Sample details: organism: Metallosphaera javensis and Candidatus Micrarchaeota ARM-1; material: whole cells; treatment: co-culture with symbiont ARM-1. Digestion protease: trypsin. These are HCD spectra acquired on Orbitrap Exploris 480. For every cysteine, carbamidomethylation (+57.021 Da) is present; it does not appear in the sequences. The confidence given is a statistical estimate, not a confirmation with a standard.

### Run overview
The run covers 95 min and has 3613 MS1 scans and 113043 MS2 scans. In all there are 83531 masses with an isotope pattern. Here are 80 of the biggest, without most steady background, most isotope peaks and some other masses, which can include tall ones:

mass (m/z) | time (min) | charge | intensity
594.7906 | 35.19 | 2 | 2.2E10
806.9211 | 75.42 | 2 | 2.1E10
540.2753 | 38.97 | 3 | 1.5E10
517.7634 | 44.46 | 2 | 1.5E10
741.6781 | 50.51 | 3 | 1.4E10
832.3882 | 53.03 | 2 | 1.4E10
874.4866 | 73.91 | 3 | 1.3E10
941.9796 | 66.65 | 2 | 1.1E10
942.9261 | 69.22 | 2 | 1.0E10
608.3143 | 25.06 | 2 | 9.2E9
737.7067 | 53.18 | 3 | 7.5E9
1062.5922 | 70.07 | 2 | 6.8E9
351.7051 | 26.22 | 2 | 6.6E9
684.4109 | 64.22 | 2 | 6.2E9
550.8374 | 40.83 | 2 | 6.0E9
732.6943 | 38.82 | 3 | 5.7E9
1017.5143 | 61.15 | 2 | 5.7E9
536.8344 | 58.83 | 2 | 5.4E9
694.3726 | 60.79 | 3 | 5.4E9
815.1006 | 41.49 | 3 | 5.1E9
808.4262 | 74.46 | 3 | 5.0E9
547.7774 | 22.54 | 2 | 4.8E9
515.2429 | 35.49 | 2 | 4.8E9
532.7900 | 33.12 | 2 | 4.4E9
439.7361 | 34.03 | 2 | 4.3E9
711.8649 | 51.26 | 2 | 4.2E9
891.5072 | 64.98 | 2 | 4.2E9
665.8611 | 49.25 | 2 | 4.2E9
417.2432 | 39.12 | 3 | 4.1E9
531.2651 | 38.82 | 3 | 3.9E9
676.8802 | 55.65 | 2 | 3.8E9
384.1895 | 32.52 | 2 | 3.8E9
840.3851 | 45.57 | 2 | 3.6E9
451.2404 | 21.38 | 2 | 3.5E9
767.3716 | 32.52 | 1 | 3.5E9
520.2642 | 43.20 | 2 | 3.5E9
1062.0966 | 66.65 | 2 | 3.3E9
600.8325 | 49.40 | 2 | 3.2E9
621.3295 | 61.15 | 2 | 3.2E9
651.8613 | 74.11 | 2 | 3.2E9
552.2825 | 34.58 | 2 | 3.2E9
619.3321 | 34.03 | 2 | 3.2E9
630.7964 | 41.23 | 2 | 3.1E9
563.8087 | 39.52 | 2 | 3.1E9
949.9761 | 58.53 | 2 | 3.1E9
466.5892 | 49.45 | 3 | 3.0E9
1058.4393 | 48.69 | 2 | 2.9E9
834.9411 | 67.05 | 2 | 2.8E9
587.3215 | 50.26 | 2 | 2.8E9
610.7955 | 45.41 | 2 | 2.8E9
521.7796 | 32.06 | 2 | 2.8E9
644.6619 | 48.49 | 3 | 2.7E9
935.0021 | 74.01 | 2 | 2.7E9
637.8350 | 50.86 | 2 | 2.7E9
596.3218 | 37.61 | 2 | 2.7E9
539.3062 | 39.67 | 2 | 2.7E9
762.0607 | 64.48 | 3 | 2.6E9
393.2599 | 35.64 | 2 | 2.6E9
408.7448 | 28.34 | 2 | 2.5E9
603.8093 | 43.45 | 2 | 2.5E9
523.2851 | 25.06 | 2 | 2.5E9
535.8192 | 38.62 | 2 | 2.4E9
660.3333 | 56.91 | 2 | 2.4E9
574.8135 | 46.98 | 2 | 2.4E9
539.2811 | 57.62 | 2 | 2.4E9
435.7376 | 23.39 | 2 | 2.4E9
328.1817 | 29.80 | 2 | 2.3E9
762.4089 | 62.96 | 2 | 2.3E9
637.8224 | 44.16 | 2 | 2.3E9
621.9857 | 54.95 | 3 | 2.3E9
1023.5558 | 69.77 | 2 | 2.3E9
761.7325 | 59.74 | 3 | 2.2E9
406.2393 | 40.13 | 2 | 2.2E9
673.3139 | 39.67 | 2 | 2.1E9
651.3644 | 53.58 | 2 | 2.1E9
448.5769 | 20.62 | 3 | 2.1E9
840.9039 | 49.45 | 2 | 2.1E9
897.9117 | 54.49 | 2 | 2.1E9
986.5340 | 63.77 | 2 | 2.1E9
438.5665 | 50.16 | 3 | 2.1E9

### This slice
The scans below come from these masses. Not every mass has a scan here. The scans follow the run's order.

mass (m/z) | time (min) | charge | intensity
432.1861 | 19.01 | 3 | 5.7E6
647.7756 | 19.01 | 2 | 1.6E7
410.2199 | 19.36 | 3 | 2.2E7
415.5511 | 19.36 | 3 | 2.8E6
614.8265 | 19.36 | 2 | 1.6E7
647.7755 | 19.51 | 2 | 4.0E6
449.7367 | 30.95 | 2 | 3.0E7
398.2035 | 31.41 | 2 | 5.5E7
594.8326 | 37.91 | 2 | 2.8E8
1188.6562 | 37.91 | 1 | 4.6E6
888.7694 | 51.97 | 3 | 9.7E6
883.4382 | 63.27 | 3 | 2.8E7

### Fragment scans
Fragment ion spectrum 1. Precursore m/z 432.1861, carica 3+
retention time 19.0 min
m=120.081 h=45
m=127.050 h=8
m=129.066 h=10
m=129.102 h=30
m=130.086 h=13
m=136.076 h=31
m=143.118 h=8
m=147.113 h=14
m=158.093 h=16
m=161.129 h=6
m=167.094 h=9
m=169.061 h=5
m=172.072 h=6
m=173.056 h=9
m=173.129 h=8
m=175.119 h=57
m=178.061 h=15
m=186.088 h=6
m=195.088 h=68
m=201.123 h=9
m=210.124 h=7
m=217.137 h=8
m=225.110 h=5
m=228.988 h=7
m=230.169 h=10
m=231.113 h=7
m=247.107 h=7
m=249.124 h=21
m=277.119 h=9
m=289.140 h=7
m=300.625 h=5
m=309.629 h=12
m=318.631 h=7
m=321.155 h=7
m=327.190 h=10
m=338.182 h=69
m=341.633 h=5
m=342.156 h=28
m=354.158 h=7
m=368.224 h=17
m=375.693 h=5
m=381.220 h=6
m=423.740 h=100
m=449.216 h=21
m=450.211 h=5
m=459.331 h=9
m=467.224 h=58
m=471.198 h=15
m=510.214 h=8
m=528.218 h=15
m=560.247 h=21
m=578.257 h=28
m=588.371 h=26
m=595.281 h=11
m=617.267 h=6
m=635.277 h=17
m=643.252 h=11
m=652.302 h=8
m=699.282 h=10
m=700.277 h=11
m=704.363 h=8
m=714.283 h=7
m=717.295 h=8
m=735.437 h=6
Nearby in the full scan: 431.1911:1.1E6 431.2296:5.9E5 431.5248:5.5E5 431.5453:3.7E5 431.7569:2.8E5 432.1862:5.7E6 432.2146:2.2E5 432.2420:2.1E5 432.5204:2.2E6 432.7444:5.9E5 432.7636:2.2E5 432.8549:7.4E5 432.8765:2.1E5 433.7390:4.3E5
Likeliest peptide: GHFEGDGQEYR
Posterior probability: 99%
Ion assignments: 120.081 = imm(F), 136.076 = imm(Y), 158.093 = y1-NH3, 167.094 = a2, 173.056 = internal GD, 175.119 = y1, 186.088 = internal GQ, 195.088 = b2, 225.110 = y3-H2O²⁺, 249.124 = internal FE-CO, 277.119 = internal FE, 289.140 = y4-H2O²⁺, 321.155 = y2-NH3, 338.182 = y2, 341.633 = b7-H2O²⁺, 342.156 = b3, 449.216 = y3-H2O, 467.224 = y3, 471.198 = b4, 510.214 = b5-H2O, 528.218 = b5, 578.257 = y4-NH3, 595.281 = y4, 635.277 = y5-NH3, 643.252 = b6, 652.302 = y5, 700.277 = b7

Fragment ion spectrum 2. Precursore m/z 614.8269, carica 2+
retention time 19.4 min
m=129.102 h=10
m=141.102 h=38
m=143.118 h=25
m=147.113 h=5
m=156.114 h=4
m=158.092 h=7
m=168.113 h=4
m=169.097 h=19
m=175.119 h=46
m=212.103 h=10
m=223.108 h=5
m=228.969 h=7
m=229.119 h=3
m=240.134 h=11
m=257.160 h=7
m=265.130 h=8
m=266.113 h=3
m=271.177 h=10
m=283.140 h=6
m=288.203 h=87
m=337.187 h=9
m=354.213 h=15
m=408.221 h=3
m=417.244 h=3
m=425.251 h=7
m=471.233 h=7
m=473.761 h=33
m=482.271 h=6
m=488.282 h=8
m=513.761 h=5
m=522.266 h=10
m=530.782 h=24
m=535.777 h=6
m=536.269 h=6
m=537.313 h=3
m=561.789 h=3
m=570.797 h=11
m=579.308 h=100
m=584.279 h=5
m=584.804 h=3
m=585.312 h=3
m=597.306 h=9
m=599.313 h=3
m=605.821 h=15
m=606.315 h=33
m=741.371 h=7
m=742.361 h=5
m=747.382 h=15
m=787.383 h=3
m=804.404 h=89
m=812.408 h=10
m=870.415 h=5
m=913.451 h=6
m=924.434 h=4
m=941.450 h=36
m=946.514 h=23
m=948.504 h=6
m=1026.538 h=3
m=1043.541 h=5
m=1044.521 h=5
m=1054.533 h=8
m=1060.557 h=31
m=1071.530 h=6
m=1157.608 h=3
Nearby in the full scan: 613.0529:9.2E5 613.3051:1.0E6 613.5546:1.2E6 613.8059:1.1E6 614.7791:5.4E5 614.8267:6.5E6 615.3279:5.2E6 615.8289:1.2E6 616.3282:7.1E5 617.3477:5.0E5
Likeliest peptide: APNK[+14.0157]GMQAEIR
Posterior probability: 90%
Ion assignments: 141.102 = a2, 158.092 = y1-NH3, 169.097 = b2, 175.119 = y1, 212.103 = internal PN, 257.160 = internal NK[+14.0157], 265.130 = b3-H2O, 266.113 = b3-NH3, 271.177 = y2-NH3, 283.140 = b3, 288.203 = y2, 354.213 = internal PNK[+14.0157], 408.221 = b4-NH3, 417.244 = y3, 425.251 = b4, 471.233 = b9²⁺, 473.761 = y8²⁺, 482.271 = b5, 488.282 = y4, 522.266 = y9-NH3²⁺, 530.782 = y9²⁺, 570.797 = y10-NH3²⁺, 579.308 = y10²⁺, 599.313 = y5-NH3, 605.821 = prec-H2O²⁺, 606.315 = prec-NH3²⁺, 741.371 = b7, 747.382 = y6, 787.383 = y7-NH3, 804.404 = y7, 812.408 = b8, 913.451 = a9, 941.450 = b9, 946.514 = y8, 1026.538 = a10, 1054.533 = b10, 1060.557 = y9, 1157.608 = y10

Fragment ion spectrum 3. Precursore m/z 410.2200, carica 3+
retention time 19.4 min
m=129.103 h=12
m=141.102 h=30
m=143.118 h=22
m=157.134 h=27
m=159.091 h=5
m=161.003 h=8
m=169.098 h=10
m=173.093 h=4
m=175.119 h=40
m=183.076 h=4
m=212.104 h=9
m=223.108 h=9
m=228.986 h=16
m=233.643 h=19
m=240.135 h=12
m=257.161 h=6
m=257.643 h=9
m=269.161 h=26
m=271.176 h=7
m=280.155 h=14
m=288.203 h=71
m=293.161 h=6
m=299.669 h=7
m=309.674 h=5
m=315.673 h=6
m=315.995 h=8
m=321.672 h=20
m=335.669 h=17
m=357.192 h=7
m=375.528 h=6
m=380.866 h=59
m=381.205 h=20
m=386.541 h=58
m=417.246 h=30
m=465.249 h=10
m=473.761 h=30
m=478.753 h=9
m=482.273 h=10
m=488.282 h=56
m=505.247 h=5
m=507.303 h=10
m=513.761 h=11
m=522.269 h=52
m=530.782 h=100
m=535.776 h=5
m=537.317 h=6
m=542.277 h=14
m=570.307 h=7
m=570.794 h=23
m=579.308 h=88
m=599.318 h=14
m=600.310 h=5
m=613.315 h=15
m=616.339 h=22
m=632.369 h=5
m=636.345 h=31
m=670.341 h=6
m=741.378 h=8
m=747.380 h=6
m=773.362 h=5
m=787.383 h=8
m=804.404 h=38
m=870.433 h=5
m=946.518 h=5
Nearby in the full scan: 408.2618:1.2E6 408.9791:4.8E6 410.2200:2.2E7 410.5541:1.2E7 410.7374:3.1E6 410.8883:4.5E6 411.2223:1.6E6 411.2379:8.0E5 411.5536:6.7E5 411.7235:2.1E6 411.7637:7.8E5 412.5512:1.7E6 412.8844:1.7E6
Same neutral mass as scan 2, in a different charge state and at about the same time. Recurring here: scan 2's y3, y4, y6, y7, y8, y8²⁺, y9²⁺ and y10²⁺.
Likeliest peptide: APNK[+14.0157]GMQAEIR
Posterior probability: 90%
Ion assignments: 141.102 = a2, 169.098 = b2, 175.119 = y1, 212.104 = internal PN, 257.161 = internal NK[+14.0157], 271.176 = y2-NH3, 288.203 = y2, 299.669 = y5-H2O²⁺, 386.541 = y10³⁺, 417.246 = y3, 465.249 = b5-NH3, 473.761 = y8²⁺, 482.273 = b5, 488.282 = y4, 522.269 = y9-NH3²⁺, 530.782 = y9²⁺, 542.277 = internal PNK[+14.0157]GM, 570.307 = y10-H2O²⁺, 570.794 = y10-NH3²⁺, 579.308 = y10²⁺, 599.318 = y5-NH3, 613.315 = b6, 616.339 = y5, 741.378 = b7, 747.380 = y6, 787.383 = y7-NH3, 804.404 = y7, 946.518 = y8

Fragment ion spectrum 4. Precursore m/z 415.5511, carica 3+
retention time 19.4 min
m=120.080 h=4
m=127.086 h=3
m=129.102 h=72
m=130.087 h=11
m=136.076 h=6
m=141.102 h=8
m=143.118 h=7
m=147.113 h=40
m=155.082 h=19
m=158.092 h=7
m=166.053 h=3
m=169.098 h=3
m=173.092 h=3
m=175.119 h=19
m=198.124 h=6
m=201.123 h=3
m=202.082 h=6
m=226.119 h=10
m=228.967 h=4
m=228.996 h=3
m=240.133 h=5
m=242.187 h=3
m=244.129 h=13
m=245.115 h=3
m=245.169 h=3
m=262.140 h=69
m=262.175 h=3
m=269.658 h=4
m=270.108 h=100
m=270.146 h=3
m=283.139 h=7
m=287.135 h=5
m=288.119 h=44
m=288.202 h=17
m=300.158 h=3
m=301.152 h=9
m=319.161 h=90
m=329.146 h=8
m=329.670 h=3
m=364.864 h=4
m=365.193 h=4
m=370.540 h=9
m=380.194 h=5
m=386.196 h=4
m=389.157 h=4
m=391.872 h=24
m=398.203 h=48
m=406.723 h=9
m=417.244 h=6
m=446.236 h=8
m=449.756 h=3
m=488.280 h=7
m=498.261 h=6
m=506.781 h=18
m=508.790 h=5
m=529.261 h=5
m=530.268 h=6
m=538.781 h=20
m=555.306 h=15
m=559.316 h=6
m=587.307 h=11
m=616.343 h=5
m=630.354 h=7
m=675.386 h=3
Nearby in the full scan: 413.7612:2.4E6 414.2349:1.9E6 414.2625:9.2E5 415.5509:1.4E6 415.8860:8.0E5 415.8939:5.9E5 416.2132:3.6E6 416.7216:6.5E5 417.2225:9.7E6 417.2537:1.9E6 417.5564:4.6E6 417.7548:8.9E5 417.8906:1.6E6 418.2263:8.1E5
Likeliest peptide: APNK[+14.0157]GM[+15.9949]QAEIR
Posterior probability: 40%
Runners-up: anything else [60%]
Ion assignments: 141.102 = a2, 158.092 = y1-NH3, 169.098 = b2, 175.119 = y1, 283.139 = b3, 288.202 = y2, 300.158 = y5-NH3²⁺, 391.872 = y10³⁺, 417.244 = y3, 488.280 = y4, 506.781 = y9-CH4SO²⁺, 530.268 = y9-NH3²⁺, 538.781 = y9²⁺, 555.306 = y10-CH4SO²⁺, 587.307 = y10²⁺, 616.343 = y5

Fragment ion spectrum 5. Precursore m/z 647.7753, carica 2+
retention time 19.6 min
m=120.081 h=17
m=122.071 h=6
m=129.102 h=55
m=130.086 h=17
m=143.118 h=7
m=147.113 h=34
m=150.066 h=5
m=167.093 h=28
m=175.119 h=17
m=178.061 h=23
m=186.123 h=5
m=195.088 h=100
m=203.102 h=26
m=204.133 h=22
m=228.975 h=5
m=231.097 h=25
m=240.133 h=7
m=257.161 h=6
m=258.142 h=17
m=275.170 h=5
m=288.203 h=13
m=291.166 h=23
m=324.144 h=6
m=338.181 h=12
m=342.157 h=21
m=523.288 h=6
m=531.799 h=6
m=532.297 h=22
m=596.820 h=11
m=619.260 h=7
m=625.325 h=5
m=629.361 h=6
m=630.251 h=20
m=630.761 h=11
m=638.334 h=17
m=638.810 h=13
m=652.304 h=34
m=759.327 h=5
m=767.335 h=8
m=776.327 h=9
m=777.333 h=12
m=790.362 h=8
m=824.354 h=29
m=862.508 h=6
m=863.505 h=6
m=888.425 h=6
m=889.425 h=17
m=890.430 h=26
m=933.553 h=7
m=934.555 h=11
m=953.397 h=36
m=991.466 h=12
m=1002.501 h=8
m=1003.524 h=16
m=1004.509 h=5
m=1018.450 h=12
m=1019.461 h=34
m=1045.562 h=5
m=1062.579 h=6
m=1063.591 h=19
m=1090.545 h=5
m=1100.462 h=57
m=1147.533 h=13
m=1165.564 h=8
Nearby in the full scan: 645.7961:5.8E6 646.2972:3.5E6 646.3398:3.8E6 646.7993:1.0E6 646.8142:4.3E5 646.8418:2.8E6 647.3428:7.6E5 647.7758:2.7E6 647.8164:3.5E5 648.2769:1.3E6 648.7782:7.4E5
Same neutral mass as scan 1, in a different charge state. Recurring here: scan 1's b2, b3, y1, y2 and y5.
Likeliest peptide: GHFEGDGQEYR
Posterior probability: 99%
Ion assignments: 120.081 = imm(F), 167.093 = a2, 175.119 = y1, 195.088 = b2, 324.144 = b3-H2O, 338.181 = y2, 342.157 = b3, 619.260 = y10²⁺, 652.304 = y5, 767.335 = y6, 824.354 = y7, 953.397 = y8, 1100.462 = y9

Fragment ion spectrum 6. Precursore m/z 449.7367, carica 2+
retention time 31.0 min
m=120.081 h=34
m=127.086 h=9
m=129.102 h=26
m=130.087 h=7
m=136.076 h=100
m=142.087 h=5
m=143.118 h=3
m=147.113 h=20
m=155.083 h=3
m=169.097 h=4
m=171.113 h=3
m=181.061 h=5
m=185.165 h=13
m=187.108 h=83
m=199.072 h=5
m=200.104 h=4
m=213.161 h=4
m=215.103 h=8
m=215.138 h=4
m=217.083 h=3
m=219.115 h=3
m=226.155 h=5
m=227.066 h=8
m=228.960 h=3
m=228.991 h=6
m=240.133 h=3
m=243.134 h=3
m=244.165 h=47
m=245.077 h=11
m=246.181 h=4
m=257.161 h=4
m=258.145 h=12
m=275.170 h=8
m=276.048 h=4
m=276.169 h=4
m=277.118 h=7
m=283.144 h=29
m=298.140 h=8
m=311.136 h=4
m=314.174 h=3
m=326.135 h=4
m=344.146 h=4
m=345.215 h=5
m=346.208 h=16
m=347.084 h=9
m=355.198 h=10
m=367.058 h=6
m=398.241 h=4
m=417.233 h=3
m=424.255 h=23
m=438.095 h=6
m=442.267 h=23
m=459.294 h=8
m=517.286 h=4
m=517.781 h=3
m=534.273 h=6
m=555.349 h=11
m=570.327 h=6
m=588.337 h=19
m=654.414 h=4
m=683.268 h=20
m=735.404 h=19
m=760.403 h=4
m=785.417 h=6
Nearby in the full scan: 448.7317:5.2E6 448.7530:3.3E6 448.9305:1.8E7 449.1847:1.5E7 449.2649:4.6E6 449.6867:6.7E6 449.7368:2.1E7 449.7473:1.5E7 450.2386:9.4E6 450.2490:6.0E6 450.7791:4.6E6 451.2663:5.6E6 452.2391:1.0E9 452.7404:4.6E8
Likeliest peptide: YFEIAQK
Posterior probability: 99%
Ion assignments: 120.081 = imm(F), 129.102 = y1-H2O, 130.087 = y1-NH3, 136.076 = imm(Y), 147.113 = y1, 200.104 = internal AQ, 215.138 = internal EI-CO, 243.134 = internal EI, 257.161 = y2-H2O, 258.145 = y2-NH3, 275.170 = y2, 277.118 = internal FE, 283.144 = a2, 311.136 = b2, 314.174 = internal EIA, 346.208 = y3, 442.267 = y4-NH3, 459.294 = y4, 570.327 = y5-H2O, 588.337 = y5, 735.404 = y6

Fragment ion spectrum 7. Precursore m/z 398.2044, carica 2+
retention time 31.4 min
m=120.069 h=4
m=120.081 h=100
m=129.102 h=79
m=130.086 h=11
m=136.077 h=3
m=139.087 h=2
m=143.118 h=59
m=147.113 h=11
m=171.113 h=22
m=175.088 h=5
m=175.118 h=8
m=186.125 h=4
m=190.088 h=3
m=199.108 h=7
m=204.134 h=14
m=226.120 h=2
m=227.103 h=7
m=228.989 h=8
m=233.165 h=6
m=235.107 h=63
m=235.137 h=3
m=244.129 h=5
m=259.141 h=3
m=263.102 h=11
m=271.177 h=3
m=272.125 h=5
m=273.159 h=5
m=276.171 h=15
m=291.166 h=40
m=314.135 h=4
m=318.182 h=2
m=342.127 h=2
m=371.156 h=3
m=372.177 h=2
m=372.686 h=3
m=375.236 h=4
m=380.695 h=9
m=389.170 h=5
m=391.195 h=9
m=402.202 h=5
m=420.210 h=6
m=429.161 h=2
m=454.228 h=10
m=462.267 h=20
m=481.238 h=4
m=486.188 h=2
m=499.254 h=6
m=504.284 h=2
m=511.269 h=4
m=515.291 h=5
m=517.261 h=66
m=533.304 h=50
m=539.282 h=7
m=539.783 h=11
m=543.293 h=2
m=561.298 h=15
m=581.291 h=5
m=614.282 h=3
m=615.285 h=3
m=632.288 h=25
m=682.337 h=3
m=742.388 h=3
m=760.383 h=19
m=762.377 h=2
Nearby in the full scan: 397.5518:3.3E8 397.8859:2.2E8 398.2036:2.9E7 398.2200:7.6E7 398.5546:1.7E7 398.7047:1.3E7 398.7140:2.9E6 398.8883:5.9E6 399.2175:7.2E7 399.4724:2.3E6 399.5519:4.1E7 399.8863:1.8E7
Likeliest peptide: no peptide assigned
Part of the spectrum fits: IGLFKDPESGK (3+), giving 147.113 = y1, 171.113 = b2, 204.134 = y2, 291.166 = y3, 420.210 = y4, 517.261 = y5, 632.288 = y6, 760.383 = y7

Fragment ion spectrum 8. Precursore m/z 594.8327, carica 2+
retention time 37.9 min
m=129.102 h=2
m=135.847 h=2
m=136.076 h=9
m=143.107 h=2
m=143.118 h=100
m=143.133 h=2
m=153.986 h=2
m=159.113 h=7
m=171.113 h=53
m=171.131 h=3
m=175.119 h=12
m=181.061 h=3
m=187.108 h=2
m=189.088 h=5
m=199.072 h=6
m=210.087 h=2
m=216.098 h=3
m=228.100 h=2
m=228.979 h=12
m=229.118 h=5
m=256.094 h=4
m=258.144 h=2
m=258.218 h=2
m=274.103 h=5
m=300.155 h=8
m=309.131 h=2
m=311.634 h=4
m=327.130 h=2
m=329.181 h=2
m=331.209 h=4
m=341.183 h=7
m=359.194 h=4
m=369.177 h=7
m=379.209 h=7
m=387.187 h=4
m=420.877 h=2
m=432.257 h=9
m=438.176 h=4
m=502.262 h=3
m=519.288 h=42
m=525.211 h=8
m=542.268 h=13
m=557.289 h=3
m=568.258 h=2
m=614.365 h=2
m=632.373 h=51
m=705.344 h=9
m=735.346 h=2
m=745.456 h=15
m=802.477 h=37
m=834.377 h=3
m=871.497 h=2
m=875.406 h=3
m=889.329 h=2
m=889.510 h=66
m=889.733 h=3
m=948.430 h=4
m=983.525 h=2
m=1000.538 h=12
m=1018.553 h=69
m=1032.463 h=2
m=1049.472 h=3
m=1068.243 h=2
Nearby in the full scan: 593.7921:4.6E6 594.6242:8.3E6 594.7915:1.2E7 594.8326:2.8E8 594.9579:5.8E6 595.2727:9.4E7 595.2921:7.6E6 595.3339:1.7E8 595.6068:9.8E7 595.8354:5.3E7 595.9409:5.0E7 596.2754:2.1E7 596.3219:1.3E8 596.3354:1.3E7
Likeliest peptide: AVESGLLSTGVR
Posterior probability: 99%
Ion assignments: 143.118 = a2, 171.113 = b2, 175.119 = y1, 189.088 = internal ST, 229.118 = internal VE, 256.094 = internal ESG-H2O, 258.144 = internal SGL, 274.103 = internal ESG, 300.155 = b3, 331.209 = y3, 359.194 = a4, 369.177 = b4-H2O, 387.187 = b4, 432.257 = y4, 502.262 = y5-NH3, 519.288 = y5, 557.289 = b6, 614.365 = y6-H2O, 632.373 = y6, 745.456 = y7, 802.477 = y8, 871.497 = y9-H2O, 889.510 = y9, 1000.538 = y10-H2O, 1018.553 = y10
Probable second peptide in the scan: GNHESPLTNEYYGFR (3+), giving 309.131 = b3, 379.209 = y3, 438.176 = b4, 735.346 = b7, 834.377 = y6, 1049.472 = y8

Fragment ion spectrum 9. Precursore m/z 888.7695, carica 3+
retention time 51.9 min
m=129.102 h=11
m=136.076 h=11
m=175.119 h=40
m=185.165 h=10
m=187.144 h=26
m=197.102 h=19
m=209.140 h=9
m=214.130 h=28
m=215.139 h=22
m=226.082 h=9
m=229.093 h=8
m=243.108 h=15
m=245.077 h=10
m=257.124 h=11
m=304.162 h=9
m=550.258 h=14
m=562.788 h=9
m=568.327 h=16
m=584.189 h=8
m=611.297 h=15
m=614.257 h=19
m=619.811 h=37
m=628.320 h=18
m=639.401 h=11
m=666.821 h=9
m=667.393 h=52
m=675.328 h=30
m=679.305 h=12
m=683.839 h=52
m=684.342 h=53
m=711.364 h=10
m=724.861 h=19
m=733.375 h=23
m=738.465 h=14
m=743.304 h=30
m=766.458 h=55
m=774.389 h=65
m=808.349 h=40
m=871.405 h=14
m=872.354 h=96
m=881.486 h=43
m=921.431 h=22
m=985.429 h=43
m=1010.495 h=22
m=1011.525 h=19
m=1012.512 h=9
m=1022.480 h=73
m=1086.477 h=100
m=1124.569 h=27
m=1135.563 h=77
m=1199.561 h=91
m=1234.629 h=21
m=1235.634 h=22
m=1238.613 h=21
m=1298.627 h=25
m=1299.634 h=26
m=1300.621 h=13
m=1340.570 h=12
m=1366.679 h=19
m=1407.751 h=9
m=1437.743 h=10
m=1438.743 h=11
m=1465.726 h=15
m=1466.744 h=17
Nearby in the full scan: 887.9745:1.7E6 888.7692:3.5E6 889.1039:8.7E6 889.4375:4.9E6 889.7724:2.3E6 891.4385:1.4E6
Likeliest peptide: GRPGSLVVDENNQVITIEEYM[+15.9949]ER
Posterior probability: 99%
Ion assignments: 136.076 = imm(Y), 175.119 = y1, 187.144 = internal IT-CO, 197.102 = b2-NH3, 214.130 = b2, 215.139 = internal IT, 229.093 = internal NN, 243.108 = internal NQ, 245.077 = internal DE, 304.162 = y2, 550.258 = y4-CH4SO, 562.788 = b11²⁺, 568.327 = b6, 611.297 = b12-NH3²⁺, 614.257 = y4, 619.811 = b12²⁺, 667.393 = b7, 675.328 = b13-NH3²⁺, 679.305 = y5-CH4SO, 683.839 = b13²⁺, 684.342 = b13²⁺+i, 724.861 = b14-NH3²⁺, 733.375 = b14²⁺, 738.465 = a8, 743.304 = y5, 766.458 = b8, 808.349 = y6-CH4SO, 872.354 = y6, 881.486 = b9, 921.431 = y7-CH4SO, 985.429 = y7, 1022.480 = y8-CH4SO, 1086.477 = y8, 1124.569 = b11, 1135.563 = y9-CH4SO, 1199.561 = y9, 1234.629 = y10-CH4SO, 1235.634 = y10-CH4SO+i, 1238.613 = b12, 1298.627 = y10, 1299.634 = y10+i, 1366.679 = b13

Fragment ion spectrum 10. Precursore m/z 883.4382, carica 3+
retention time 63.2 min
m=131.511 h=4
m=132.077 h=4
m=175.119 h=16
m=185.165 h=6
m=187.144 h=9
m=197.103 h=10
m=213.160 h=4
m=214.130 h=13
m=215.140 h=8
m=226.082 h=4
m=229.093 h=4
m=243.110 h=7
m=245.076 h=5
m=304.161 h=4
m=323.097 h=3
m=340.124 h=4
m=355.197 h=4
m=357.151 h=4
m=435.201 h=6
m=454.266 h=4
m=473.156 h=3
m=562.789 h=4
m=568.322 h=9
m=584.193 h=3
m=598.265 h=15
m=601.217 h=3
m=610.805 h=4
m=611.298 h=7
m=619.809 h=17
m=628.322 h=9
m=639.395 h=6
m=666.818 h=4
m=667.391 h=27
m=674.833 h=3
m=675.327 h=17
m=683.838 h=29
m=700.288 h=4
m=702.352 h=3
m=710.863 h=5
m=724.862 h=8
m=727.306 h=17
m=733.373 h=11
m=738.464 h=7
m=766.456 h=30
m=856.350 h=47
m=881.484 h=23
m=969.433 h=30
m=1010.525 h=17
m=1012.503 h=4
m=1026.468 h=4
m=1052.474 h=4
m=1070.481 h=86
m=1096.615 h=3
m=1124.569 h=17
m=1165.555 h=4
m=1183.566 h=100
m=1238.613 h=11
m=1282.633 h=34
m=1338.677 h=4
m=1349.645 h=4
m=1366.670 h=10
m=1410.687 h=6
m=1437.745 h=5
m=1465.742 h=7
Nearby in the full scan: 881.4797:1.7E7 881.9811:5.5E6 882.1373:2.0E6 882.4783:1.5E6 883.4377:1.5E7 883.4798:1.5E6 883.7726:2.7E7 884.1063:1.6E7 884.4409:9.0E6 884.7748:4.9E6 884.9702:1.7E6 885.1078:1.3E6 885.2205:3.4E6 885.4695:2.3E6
Relative to scan 9, this peptide measures about 15.99 Da lighter. Recurring here: scan 9's b11²⁺, b12, b12²⁺, b13, b13²⁺, b14²⁺, y1 and y2. Moved by the same mass: that scan's y4 to 598.265, y5 to 727.306, y6 to 856.350, y7 to 969.433, y8 to 1070.481.
Likeliest peptide: GRPGSLVVDENNQVITIEEYMER
Posterior probability: 99%
Ion assignments: 175.119 = y1, 185.165 = internal LV-CO, 187.144 = internal IT-CO, 197.103 = b2-NH3, 213.160 = internal LV, 214.130 = b2, 215.140 = internal IT, 229.093 = internal NN, 243.110 = internal NQ, 245.076 = internal DE, 304.161 = y2, 355.197 = internal PGSL, 357.151 = internal NNQ, 435.201 = y3, 454.266 = internal PGSLV, 562.789 = b11²⁺, 568.322 = b6, 598.265 = y4, 610.805 = b12-H2O²⁺, 611.298 = b12-NH3²⁺, 619.809 = b12²⁺, 639.395 = a7, 667.391 = b7, 674.833 = b13-H2O²⁺, 675.327 = b13-NH3²⁺, 683.838 = b13²⁺, 724.862 = b14-NH3²⁺, 727.306 = y5, 733.373 = b14²⁺, 738.464 = a8, 766.456 = b8, 856.350 = y6, 881.484 = b9, 969.433 = y7, 1010.525 = b10, 1052.474 = y8-H2O, 1070.481 = y8, 1124.569 = b11, 1165.555 = y9-H2O, 1183.566 = y9, 1238.613 = b12, 1282.633 = y10, 1338.677 = a13, 1349.645 = b13-NH3, 1366.670 = b13, 1410.687 = y11, 1437.745 = a14, 1465.742 = b14

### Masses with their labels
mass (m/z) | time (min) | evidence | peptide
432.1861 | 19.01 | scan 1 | GHFEGDGQEYR
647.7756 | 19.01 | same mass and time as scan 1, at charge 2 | GHFEGDGQEYR
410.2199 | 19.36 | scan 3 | APNK[+14.0157]GMQAEIR
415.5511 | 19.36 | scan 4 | APNK[+14.0157]GM[+15.9949]QAEIR (only a guess)
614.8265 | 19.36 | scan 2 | APNK[+14.0157]GMQAEIR
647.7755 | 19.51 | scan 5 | GHFEGDGQEYR
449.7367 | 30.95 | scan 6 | YFEIAQK
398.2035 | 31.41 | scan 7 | no label
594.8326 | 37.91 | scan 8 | AVESGLLSTGVR
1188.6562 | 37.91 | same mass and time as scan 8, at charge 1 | AVESGLLSTGVR
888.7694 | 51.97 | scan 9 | GRPGSLVVDENNQVITIEEYM[+15.9949]ER
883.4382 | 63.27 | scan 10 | GRPGSLVVDENNQVITIEEYMER